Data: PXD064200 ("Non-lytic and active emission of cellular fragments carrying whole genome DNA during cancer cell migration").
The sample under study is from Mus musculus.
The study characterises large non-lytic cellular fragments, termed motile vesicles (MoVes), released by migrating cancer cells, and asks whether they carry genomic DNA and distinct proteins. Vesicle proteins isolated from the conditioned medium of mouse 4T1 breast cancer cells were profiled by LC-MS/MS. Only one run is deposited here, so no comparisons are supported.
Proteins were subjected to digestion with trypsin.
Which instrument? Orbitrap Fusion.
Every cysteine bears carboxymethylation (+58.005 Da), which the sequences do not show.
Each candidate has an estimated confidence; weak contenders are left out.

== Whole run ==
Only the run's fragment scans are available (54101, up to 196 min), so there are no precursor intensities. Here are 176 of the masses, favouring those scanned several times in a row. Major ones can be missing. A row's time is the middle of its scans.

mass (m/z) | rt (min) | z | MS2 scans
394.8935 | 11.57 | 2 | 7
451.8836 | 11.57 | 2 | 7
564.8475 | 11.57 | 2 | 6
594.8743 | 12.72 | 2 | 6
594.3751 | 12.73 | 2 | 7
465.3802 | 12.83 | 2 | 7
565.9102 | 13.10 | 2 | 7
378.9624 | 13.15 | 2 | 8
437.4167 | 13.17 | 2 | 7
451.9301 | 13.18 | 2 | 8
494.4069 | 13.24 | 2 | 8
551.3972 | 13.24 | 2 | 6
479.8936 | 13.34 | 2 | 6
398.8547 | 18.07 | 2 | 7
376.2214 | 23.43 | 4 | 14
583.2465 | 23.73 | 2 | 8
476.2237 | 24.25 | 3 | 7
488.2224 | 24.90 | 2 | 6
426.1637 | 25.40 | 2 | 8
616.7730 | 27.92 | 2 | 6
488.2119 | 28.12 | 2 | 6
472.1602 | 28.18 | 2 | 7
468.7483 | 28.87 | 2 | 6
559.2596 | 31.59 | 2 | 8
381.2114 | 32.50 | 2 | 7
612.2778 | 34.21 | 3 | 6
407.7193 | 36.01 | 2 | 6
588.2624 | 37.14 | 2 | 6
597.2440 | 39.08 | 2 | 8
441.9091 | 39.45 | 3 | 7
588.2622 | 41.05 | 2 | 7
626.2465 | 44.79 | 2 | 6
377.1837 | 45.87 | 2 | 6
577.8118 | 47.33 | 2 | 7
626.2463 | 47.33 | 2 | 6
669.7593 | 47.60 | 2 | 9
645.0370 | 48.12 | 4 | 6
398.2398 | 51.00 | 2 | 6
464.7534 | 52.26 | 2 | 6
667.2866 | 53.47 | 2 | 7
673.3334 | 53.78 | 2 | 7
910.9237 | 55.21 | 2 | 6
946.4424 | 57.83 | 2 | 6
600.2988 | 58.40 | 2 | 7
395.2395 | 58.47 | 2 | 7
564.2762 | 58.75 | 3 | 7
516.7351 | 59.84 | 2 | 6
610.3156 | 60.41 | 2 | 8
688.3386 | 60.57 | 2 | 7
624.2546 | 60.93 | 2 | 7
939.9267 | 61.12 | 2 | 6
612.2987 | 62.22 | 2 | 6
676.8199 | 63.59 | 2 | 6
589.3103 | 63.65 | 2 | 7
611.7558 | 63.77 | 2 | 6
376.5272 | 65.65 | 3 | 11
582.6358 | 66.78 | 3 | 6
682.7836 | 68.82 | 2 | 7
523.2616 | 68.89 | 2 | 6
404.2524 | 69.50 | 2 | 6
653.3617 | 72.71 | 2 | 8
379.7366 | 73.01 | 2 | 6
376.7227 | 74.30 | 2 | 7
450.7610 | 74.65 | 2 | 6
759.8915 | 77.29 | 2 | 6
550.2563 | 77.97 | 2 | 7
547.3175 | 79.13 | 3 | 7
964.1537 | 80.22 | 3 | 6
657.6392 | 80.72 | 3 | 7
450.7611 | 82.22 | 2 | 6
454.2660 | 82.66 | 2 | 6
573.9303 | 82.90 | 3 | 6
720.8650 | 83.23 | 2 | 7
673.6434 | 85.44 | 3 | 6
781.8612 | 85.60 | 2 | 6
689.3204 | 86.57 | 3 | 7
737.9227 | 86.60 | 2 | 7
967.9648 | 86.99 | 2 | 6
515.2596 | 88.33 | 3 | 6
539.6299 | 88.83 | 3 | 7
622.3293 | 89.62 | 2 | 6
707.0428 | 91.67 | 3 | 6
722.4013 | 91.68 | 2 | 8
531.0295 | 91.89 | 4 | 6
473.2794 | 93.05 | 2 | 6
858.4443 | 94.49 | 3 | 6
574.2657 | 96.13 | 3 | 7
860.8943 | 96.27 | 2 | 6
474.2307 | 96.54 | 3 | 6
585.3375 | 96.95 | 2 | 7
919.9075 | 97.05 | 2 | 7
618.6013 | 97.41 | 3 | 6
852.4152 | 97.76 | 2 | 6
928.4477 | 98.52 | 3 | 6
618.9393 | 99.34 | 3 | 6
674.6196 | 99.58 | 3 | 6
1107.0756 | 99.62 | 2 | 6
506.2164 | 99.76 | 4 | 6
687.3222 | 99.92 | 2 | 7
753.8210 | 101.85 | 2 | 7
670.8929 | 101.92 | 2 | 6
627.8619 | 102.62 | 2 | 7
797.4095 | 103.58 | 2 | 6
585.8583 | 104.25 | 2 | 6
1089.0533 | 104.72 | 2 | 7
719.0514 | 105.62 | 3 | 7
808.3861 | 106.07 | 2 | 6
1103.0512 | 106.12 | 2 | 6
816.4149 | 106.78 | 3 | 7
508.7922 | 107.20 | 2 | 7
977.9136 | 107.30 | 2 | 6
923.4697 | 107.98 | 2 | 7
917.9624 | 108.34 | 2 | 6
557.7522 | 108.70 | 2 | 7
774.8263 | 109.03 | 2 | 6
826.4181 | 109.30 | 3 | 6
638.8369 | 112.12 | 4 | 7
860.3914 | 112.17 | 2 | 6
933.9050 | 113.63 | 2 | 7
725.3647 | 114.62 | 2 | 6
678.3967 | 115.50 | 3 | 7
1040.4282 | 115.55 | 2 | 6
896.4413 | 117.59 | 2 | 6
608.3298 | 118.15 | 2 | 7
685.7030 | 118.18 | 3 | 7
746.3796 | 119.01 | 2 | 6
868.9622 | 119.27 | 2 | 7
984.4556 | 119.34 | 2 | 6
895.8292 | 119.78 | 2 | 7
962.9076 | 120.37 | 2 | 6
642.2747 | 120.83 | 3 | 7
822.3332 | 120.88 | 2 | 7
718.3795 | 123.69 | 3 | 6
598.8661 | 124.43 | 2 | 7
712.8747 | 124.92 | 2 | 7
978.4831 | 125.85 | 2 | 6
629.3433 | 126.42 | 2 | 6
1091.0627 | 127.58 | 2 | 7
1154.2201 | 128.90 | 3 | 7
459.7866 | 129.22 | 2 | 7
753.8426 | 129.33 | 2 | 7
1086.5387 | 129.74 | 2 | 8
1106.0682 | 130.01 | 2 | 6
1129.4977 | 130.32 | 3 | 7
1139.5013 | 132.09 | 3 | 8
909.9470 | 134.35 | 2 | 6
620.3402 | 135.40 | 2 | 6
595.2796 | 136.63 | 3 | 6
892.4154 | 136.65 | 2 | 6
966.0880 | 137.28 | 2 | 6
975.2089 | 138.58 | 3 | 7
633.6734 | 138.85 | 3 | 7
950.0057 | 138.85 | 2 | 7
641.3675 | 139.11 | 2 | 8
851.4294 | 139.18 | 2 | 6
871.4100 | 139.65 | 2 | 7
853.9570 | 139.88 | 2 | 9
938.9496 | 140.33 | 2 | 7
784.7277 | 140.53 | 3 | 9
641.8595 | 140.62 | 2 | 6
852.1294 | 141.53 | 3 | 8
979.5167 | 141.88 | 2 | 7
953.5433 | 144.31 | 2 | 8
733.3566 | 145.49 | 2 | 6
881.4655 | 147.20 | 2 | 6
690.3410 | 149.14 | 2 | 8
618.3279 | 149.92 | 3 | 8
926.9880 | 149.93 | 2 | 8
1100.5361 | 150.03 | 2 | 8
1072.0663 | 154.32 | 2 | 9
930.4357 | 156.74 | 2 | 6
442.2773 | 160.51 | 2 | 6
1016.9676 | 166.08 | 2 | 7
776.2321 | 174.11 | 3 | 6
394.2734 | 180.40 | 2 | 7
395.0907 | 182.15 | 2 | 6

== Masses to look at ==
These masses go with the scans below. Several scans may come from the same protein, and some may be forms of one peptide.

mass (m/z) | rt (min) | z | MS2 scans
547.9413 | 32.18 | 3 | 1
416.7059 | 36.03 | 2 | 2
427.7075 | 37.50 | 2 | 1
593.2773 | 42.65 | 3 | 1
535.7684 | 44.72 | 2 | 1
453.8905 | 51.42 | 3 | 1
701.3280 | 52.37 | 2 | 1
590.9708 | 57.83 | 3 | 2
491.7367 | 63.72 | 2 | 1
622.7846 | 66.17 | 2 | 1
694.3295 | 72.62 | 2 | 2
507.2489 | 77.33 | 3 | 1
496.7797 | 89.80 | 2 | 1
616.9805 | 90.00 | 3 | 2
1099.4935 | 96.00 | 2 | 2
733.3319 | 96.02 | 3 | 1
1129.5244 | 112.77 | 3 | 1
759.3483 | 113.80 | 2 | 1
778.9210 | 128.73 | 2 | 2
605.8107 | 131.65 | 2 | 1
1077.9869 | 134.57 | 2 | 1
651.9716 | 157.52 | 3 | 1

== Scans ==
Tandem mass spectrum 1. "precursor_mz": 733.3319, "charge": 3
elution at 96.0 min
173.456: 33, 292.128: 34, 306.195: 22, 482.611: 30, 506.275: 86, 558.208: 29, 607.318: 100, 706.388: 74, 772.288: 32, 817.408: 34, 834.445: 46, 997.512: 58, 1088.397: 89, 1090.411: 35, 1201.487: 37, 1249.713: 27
Fragment assignments: y4 = 506.275; y5 +T = 607.318; y6 +V = 706.388; y7 +Q = 834.445; y8 +Y = 997.512; b5 = 558.208; b7 +VD = 772.288; b10 +SND = 1088.397; b11 +I = 1201.487; y7-NH3 = 817.408; int(YQ) = 292.128
Peptide call: CPNGQVDSNDIYQVTPAYR (probable, 90%)

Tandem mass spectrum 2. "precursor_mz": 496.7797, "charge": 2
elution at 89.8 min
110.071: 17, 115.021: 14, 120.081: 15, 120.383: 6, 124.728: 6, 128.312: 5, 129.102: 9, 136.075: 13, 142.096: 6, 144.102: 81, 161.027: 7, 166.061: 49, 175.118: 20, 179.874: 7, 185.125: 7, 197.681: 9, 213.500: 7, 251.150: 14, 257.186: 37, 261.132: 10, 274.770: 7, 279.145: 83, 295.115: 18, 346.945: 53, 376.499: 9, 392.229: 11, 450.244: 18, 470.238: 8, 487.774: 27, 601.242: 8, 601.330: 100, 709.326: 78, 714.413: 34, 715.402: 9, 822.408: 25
Fragment assignments: y1 +R = 175.118; y5 = 601.330; y6 +L = 714.413; b1 +(+27.99)-H = 166.061; b2 +L = 279.145; b3 +L = 392.229; b2-H2O = 261.132; a2 = 251.150; p-H2O 2+ = 487.774; H immonium = 110.071
Peptide call: (+27.99)-HLLPLTDR (probable, 85%) or another sequence or form (outside chance, 15%)

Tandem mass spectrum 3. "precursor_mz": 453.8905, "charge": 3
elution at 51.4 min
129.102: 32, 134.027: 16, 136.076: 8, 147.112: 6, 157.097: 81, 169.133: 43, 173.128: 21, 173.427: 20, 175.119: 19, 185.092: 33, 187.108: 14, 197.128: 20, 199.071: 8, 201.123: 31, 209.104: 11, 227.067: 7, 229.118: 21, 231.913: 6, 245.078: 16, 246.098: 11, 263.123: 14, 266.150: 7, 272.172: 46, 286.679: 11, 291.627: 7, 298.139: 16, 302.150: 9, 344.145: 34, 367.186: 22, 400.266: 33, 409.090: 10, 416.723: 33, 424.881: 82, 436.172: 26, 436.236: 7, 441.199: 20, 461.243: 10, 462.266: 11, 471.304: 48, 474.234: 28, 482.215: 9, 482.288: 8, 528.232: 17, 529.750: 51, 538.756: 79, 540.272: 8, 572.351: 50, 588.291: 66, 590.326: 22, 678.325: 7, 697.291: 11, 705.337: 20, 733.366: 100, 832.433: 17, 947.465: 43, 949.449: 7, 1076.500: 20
Fragment assignments: y1 +R = 175.119; y2 +P = 272.172; y3 +K = 400.266; y4 +A = 471.304; y5 +T = 572.351; y5 2+ = 286.679; y6 +C = 733.366; y6 2+ = 367.186; y7 +V = 832.433; y7 2+ = 416.723; y8 +D = 947.465; y8 2+ = 474.234; y9 +E = 1076.500; y9 2+ = 538.756; y10 2+ +V = 588.291; y11 3+ +P = 424.881; b2 +SP = 185.092; b5 +VED = 528.232; y9-H2O 2+ = 529.750; b3-H2O = 266.150; a2 = 157.097; int(PV-CO) = 169.133; int(PV) = 197.128; int(VE-CO) = 201.123; int(ED-H2O) = 227.067; int(VE) = 229.118; int(ED) = 245.078; int(VED) = 344.145; int(PVED) = 441.199
Peptide call: SPVEDVCTAKPR (secure, 99%)

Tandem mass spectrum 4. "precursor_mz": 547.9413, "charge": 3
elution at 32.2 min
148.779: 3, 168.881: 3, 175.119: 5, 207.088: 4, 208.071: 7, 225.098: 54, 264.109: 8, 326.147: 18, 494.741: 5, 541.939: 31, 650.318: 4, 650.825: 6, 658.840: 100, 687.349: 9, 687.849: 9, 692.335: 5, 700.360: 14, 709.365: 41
Fragment assignments: y1 +R = 175.119; y5 = 692.335; y11 2+ = 658.840; y12 2+ +T = 709.365; b2 +SH = 225.098; b3 +T = 326.147; y11-NH3 2+ = 650.318; y12-H2O 2+ = 700.360; b2-H2O = 207.088; p-H2O 3+ = 541.939; y11-NH3 2+ iso1 = 650.825
Peptide call: SHTPVSQGRPEQYR (probable, 90%)

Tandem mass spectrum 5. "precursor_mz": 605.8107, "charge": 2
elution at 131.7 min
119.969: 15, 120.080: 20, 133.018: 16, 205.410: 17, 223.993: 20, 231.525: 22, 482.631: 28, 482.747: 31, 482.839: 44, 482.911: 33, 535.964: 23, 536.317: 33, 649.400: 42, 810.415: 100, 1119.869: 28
Fragment assignments: y4 = 536.317; y5 +L = 649.400; y6 +C = 810.415; F immonium = 120.080
Peptide call: ESALCLFTLR (probable, 90%)

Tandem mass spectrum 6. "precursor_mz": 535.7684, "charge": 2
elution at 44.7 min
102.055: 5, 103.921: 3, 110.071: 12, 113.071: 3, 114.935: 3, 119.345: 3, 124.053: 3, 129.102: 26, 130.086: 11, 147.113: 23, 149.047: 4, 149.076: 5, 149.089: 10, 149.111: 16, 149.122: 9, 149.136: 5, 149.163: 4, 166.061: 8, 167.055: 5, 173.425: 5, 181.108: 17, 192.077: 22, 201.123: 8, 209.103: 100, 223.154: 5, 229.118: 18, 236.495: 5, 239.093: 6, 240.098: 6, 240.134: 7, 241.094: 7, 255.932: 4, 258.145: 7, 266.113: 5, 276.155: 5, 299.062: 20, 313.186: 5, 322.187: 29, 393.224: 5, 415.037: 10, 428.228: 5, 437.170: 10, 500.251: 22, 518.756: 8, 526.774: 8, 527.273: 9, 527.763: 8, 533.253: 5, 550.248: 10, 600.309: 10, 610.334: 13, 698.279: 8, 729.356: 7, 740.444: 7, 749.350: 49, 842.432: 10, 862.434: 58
Fragment assignments: y1 +K = 147.113; y2 +E = 276.155; y3 +C = 437.170; y4 +L = 550.248; y6 +AQ = 749.350; y7 +I = 862.434; y8 2+ +H = 500.251; b2 +AH = 209.103; b3 +I = 322.187; b4 +A = 393.224; y1-H2O = 129.102; y1-NH3 = 130.086; y2-H2O = 258.145; a2 = 181.108; int(IAQ) = 313.186; E immonium = 102.055; H immonium = 110.071
Peptide call: AHIAQLCEK (secure, 99%)

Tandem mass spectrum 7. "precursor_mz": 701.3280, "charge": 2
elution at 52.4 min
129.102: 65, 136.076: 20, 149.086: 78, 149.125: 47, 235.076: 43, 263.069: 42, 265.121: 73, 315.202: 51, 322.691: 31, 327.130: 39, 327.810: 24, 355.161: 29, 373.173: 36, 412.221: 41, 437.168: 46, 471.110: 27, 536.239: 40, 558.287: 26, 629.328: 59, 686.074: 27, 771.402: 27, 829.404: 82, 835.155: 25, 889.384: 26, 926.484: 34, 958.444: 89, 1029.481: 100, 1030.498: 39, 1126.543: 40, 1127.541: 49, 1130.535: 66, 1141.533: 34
Fragment assignments: y3 +PAK = 315.202; y6 +GAS(+27.99) = 558.287; y7 +A = 629.328; y9 +EA = 829.404; y10 +E = 958.444; y11 +A = 1029.481; y12 +T = 1130.535; b4 = 373.173; y1-H2O = 129.102; y4-H2O = 412.221; b4-H2O = 355.161
Peptide call: GDVTAEEAAGAS(+27.99)PAK (probable, 85%) or another sequence or form (outside chance, 15%)

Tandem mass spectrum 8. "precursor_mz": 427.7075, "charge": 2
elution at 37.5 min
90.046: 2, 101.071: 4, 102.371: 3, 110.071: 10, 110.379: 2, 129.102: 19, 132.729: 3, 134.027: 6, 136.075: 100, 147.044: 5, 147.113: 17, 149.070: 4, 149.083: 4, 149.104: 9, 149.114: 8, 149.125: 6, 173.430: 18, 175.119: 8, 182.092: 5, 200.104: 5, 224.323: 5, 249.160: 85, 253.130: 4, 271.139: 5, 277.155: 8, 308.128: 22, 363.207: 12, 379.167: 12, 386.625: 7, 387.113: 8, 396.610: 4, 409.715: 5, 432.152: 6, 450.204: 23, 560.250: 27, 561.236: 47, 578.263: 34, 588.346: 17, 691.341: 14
Fragment assignments: y1 +K = 147.113; y2 +C = 308.128; y3 +A = 379.167; y4 +A = 450.204; y5 +Q = 578.263; y6 +I = 691.341; b2 +YI = 277.155; y1-H2O = 129.102; y5-NH3 = 561.236; a2 = 249.160; int(QA) = 200.104; int(QAA) = 271.139; int(QAAC) = 432.152; Q immonium = 101.071; Y immonium = 136.075
Peptide call: YIQAACK (secure, 99%)

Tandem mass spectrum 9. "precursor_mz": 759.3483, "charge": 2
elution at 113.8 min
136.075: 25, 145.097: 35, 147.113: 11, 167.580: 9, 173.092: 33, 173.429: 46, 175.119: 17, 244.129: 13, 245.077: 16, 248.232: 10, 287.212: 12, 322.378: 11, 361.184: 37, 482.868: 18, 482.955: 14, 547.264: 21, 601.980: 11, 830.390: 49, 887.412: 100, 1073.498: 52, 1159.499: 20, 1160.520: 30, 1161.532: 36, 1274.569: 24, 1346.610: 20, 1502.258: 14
Fragment assignments: y1 +R = 175.119; y3 +GE = 361.184; y4 +W = 547.264; y6 +PW = 830.390; y7 +G = 887.412; y8 +W = 1073.498; y9 +S = 1160.520; y10 +N = 1274.569; b2 +TA = 173.092; b3 +A = 244.129; a2 = 145.097; y9 iso1 = 1161.532
Peptide call: TAANSWGPWWGER (secure, 99%)

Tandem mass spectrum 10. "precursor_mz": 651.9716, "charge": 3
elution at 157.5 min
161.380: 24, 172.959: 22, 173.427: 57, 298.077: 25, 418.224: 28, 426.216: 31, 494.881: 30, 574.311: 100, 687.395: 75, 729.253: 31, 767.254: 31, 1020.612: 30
Fragment assignments: y3 +WGR = 418.224; y5 +GV = 574.311; y6 +L = 687.395
Peptide call: GTNECDIETFVLGVWGR (uncertain, 60%) or another sequence or form (uncertain, 40%)

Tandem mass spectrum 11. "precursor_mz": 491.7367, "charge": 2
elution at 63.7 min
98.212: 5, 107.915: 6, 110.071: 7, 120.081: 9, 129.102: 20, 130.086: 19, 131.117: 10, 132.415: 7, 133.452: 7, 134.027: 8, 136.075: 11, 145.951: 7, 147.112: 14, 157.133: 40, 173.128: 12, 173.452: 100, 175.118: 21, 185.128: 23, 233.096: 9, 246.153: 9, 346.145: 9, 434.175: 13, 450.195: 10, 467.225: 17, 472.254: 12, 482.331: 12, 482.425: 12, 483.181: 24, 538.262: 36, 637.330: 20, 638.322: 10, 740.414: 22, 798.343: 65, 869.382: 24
Fragment assignments: y1 +R = 175.118; y3 +YE = 467.225; y4 +A = 538.262; y5 +V = 637.330; y6 +C = 798.343; y7 +A = 869.382; b2 +LA = 185.128; b3 +C = 346.145; y3-NH3 = 450.195; a2 = 157.133; Y immonium = 136.075
Peptide call: LACVAYER (secure, 99%)

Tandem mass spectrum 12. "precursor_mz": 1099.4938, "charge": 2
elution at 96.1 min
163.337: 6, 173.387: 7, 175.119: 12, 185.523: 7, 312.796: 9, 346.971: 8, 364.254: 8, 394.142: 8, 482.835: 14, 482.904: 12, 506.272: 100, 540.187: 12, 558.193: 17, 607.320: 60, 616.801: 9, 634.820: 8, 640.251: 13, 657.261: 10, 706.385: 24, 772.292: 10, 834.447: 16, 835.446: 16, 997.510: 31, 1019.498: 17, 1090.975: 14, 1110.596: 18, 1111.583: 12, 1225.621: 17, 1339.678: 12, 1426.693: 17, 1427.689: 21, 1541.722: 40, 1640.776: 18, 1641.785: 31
The same neutral mass as scan 1, at another charge and at about the same time. Shared peaks include that scan's b7, y4, y5, y6, y7 and y8.
Fragment assignments: y1 +R = 175.119; y4 +PAY = 506.272; y5 +T = 607.320; y6 +V = 706.385; y7 +Q = 834.447; y8 +Y = 997.510; y9 +I = 1110.596; y10 +D = 1225.621; y11 +N = 1339.678; y12 +S = 1426.693; y13 +D = 1541.722; y14 +V = 1640.776; b5 = 558.193; b6 +V = 657.261; b7 +D = 772.292; b5-H2O = 540.187; p-NH3 2+ = 1090.975; y7 iso1 = 835.446; y12 iso1 = 1427.689; y14 iso1 = 1641.785
Peptide call: CPNGQVDSNDIYQVTPAYR (secure, 99%)

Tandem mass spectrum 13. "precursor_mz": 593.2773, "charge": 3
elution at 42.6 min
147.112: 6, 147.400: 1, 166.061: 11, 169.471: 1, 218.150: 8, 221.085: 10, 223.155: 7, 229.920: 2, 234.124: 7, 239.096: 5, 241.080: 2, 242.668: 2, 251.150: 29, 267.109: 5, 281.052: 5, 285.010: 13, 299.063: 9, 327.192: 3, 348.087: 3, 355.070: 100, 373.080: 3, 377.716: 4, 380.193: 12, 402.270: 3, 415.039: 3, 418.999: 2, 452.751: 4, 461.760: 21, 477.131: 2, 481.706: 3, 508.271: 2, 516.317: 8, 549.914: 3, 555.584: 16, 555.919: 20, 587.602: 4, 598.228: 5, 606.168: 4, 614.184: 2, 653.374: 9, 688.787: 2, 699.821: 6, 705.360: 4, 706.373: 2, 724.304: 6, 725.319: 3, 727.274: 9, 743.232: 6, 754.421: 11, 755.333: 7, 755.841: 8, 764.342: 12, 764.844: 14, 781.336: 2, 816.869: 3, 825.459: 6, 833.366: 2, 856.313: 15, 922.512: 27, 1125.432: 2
Fragment assignments: y1 +K = 147.112; y2 +A = 218.150; y4 +AL = 402.270; y5 +N = 516.317; y6 +H = 653.374; y6 2+ = 327.192; y7 +T = 754.421; y7 2+ = 377.716; y8 +A = 825.459; y9 +P = 922.512; y9 2+ = 461.760; y13 2+ = 699.821; y14 2+ +E = 764.342; y15 3+ +H = 555.584; b2 +IH = 251.150; b3 +E = 380.193; b5 +GC = 598.228; b6 +E = 727.274; b7 +E = 856.313; b12 2+ = 688.787; b13 2+ +A = 724.304; y9-H2O 2+ = 452.751; y14-H2O 2+ = 755.333; y14-NH3 2+ = 755.841; a2 = 223.155; p-NH3 3+ = 587.602; int(HE) = 267.109; int(EGC) = 348.087; int(EGCE) = 477.131; y15 3+ iso1 = 555.919; y14 2+ iso1 = 764.844
Peptide call: IHEGCEEPATHNALAK (secure, 99%)

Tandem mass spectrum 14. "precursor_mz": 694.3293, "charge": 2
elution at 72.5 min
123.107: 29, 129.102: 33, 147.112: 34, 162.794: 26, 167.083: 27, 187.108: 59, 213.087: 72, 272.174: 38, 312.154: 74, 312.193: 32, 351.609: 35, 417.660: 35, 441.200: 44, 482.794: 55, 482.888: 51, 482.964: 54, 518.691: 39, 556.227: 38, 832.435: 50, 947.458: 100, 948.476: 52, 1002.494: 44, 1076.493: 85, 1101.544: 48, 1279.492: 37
Fragment assignments: y2 +PR = 272.174; y7 = 832.435; y8 +D = 947.458; y9 +E = 1076.493; b2 +(+27.99)-SP = 213.087; b3 +V = 312.154; b4 +E = 441.200; b5 +D = 556.227
Peptide call: (+27.99)-SPVEDVCTAKPR (outside chance, 35%) or S(+27.99)PVEDVCTAKPR (outside chance, 5%) or another sequence or form (uncertain, 60%)
Positional isomers that this scan does not fully resolve.

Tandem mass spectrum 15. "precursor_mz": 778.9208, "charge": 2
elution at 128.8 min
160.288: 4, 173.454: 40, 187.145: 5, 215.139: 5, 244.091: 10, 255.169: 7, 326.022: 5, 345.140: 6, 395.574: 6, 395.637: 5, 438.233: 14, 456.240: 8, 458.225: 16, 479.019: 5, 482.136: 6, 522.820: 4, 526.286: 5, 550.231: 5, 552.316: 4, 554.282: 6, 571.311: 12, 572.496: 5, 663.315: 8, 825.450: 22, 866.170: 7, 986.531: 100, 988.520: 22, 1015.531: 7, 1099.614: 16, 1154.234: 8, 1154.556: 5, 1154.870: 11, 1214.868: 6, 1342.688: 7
Fragment assignments: y4 = 550.231; y5 +I = 663.315; y8 +PLI = 986.531; y9 +L = 1099.614; y11 +DQ = 1342.688; b2 +LT = 215.139; b4 +DQ = 458.225; b5 +L = 571.311; b5-NH3 = 554.282; a2 = 187.145; int(DQ) = 244.091; int(TDQ) = 345.140
Peptide call: LTDQLPLIIVCDR (probable, 90%)

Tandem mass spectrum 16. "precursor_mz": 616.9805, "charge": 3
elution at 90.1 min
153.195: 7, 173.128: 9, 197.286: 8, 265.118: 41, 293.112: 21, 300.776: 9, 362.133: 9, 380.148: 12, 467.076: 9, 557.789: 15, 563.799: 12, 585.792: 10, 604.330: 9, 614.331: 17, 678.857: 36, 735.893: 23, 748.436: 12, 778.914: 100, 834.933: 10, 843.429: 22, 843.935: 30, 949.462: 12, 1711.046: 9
Fragment assignments: y9 2+ = 557.789; y10 2+ +L = 614.331; y11 2+ +E = 678.857; y13 2+ +SL = 778.914; y14 2+ +E = 843.429; b2 +YE = 293.112; b3 +S = 380.148; y14-NH3 2+ = 834.933; b3-H2O = 362.133; a2 = 265.118; y14 2+ iso1 = 843.935
Peptide call: YESLELCRPVLQQGR (probable, 90%)

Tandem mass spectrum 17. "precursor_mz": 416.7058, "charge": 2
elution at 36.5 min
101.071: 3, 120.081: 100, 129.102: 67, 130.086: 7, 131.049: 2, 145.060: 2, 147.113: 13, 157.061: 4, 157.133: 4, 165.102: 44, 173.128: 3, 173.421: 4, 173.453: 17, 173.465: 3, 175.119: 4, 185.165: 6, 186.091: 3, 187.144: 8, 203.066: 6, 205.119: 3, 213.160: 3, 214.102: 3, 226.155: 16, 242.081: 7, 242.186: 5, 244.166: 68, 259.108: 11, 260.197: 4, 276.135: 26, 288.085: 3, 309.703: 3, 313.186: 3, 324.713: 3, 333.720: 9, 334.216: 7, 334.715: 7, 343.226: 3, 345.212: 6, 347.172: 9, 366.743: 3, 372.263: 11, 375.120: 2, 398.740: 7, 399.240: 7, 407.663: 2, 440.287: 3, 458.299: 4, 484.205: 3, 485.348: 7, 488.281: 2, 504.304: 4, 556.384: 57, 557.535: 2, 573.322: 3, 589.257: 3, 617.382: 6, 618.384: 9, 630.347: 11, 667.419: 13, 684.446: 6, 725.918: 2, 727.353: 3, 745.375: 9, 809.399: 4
Fragment assignments: y1 +K = 147.113; y2 +P = 244.166; y3 +T = 345.212; y4 +L = 458.299; y5 +D = 573.322; y6 +G = 630.347; y7 +N(+0.98) = 745.375; b2 +SN(+0.98) = 203.066; b4 +GD = 375.120; b6 +LT = 589.257; y1-H2O = 129.102; y1-NH3 = 130.086; y2-H2O = 226.155; y4-H2O = 440.287; y7-H2O = 727.353; b3-H2O = 242.081; int(N(+0.98)GD) = 288.085
Peptide call: SN(+0.98)GDLTPK (secure, 99%)

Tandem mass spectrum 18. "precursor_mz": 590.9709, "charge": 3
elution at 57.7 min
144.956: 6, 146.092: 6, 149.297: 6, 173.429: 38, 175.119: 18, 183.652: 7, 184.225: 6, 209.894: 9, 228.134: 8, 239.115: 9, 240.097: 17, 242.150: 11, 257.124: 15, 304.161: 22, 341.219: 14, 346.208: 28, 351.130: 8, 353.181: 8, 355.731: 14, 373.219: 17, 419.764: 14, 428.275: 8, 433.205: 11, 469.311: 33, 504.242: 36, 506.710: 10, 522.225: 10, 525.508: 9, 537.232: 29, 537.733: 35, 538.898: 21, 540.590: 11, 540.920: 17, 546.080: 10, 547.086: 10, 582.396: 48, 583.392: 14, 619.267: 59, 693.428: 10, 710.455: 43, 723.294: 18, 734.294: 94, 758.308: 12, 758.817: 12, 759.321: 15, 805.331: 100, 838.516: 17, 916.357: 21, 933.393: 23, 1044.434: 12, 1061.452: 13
Fragment assignments: y1 +R = 175.119; y2 +E = 304.161; y3 +E = 433.205; y4 +A = 504.242; y5 +D = 619.267; y6 +D = 734.294; y7 +A = 805.331; y8 +Q = 933.393; y9 +Q = 1061.452; b4 = 469.311; b5 +L = 582.396; b6 +Q = 710.455; b6 2+ = 355.731; b7 +Q = 838.516; b7 2+ = 419.764; y8-NH3 = 916.357; y9-NH3 = 1044.434; y9-H2O 2+ = 522.225; b6-NH3 = 693.428; int(QV) = 228.134; int(IQ) = 242.150; int(QQ) = 257.124; int(IQV) = 341.219
Peptide call: KIQVLQQQADDAEER (secure, 99%)

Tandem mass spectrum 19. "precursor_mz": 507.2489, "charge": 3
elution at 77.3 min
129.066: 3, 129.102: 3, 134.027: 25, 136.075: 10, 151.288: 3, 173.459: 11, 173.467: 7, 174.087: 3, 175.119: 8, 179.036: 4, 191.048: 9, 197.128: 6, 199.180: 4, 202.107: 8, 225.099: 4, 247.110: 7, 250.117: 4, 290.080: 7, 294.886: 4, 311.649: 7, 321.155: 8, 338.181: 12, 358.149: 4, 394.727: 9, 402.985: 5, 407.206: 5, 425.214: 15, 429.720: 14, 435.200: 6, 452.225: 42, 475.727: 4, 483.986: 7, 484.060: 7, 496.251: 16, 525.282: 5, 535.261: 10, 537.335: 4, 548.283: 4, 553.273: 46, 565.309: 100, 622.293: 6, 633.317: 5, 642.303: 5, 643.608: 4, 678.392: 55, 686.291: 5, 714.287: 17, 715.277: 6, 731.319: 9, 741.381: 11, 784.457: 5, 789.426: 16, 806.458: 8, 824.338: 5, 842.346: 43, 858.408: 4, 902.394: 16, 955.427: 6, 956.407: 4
Fragment assignments: y1 +R = 175.119; y2 +Y = 338.181; y3 +N = 452.225; y4 +I = 565.309; y5 +I = 678.392; y6 +Q = 806.458; b2 +HS = 225.099; b4 +SL = 425.214; b5 +A = 496.251; b6 +G = 553.273; b7 +C = 714.287; b8 +Q = 842.346; b9 +I = 955.427; y2-NH3 = 321.155; y3-NH3 = 435.200; y4-NH3 = 548.283; y6-NH3 = 789.426; y7-NH3 2+ = 475.727; b4-H2O = 407.206; b6-H2O = 535.261; b8-H2O = 824.338; a7 = 686.291; int(AG) = 129.066; int(CQ) = 290.080; Y immonium = 136.075
Peptide call: HSSLAGCQIINYR (secure, 99%)

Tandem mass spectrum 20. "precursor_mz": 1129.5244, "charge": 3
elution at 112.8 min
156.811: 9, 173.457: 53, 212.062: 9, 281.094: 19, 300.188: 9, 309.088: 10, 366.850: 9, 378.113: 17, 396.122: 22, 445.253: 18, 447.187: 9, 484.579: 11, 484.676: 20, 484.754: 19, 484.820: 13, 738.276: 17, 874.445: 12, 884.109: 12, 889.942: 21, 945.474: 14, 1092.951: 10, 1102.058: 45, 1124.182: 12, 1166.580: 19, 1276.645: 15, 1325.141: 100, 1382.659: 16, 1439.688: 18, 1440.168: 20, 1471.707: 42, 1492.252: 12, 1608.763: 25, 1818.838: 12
Fragment assignments: y4 = 445.253; y9 = 874.445; y10 +A = 945.474; y16 = 1471.707; y17 +H = 1608.763; y19 2+ +AV = 889.942; y23 2+ = 1102.058; y24 2+ +E = 1166.580; y27 2+ +PGY = 1325.141; y29 2+ +DN = 1439.688; b2 +CF = 309.088; b3 +S = 396.122; b6 +IDN = 738.276; b3-H2O = 378.113; a2 = 281.094; int(PGYE) = 447.187
Peptide call: CFSIDNPGYEPEVVAVHPGGDTVAVGGTDGNVR (probable, 90%)

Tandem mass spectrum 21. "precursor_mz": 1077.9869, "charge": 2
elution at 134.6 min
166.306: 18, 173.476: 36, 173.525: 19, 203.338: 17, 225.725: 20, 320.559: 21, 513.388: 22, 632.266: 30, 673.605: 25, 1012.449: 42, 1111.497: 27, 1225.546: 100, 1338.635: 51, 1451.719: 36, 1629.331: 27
Fragment assignments: y8 = 1012.449; y9 +V = 1111.497; y10 +N = 1225.546; y11 +I = 1338.635; y12 +L = 1451.719
Peptide call: GQCDLELINVCNENSLFK (probable, 90%)

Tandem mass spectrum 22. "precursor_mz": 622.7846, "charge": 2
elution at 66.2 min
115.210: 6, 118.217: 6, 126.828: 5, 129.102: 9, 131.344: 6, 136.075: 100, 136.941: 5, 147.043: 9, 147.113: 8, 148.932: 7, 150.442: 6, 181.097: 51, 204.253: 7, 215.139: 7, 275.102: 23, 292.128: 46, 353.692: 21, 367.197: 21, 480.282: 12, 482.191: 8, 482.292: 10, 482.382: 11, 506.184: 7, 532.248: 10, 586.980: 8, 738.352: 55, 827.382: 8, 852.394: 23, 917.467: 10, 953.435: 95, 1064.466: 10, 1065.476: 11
Fragment assignments: y1 +K = 147.113; y3 +GY = 367.197; y4 +I = 480.282; y6 +PC = 738.352; y7 +N = 852.394; y8 +T = 953.435; b2 +YQ = 292.128; y1-H2O = 129.102; y9-NH3 = 1064.466; y9-H2O 2+ = 532.248; b2-NH3 = 275.102; Y immonium = 136.075; y9-NH3 iso1 = 1065.476
Peptide call: YQTNPCIGYK (secure, 99%)

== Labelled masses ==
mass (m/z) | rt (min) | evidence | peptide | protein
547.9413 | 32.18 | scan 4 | SHTPVSQGRPEQYR | Tinagl1
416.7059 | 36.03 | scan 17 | SN(+0.98)GDLTPK | Marcksl1
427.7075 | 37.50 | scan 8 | YIQAACK | Cltc
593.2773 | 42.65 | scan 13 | IHEGCEEPATHNALAK | Cltc
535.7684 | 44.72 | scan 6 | AHIAQLCEK | Cltc
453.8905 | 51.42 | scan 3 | SPVEDVCTAKPR | SERPINC1 of Bos taurus, a contaminant
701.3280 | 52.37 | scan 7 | GDVTAEEAAGAS(+27.99)PAK | Marcksl1
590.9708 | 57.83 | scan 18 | KIQVLQQQADDAEER | Tpm3-rs7
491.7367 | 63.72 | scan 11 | LACVAYER | Cltc
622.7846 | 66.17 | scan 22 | YQTNPCIGYK | Itgb5
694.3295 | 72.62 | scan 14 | (+27.99)-SPVEDVCTAKPR (only a guess) | SERPINC1 of Bos taurus, a contaminant, if the peptide is right
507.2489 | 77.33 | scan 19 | HSSLAGCQIINYR | Cltc
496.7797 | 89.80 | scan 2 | (+27.99)-HLLPLTDR | Itgb5
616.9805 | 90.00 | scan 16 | YESLELCRPVLQQGR | Cltc
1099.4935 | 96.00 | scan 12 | CPNGQVDSNDIYQVTPAYR | Tinagl1
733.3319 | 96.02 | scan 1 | CPNGQVDSNDIYQVTPAYR | Tinagl1
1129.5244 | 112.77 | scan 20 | CFSIDNPGYEPEVVAVHPGGDTVAVGGTDGNVR | Wdr1
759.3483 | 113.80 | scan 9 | TAANSWGPWWGER | Tinagl1
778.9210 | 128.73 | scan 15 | LTDQLPLIIVCDR | Cltc
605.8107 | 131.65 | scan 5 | ESALCLFTLR | Plxna1
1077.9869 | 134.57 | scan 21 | GQCDLELINVCNENSLFK | Cltc
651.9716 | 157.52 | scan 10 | GTNECDIETFVLGVWGR (uncertain) | Tinagl1, if the peptide is right

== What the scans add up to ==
- Scans 1, 4, 9 and 12: 3 peptides of Tubulointerstitial nephritis antigen-like (Tinagl1, Q99JR5). These scans cover residues 326-344, 381-394 and 421-433 of its 466 residues. Scan 10 may belong here too.
- Scans 2 and 22: 2 peptides of Integrin beta-5 (Itgb5, O70309). These scans cover residues 197-206 and 219-226 of its 798 residues.
- Scans 6, 8, 11, 13, 15, 16, 19 and 21: 8 peptides of Clathrin heavy chain 1 (Cltc, Q68FD5). These scans cover residues 145-157, 430-444, 611-619, 731-737, 768-780, 866-881 and 916-941 of its 1675 residues.
- Scans 7 and 17: 2 peptides of MARCKS-related protein (Marcksl1, P28667). These scans cover residues 11-25 and 36-43 of its 200 residues.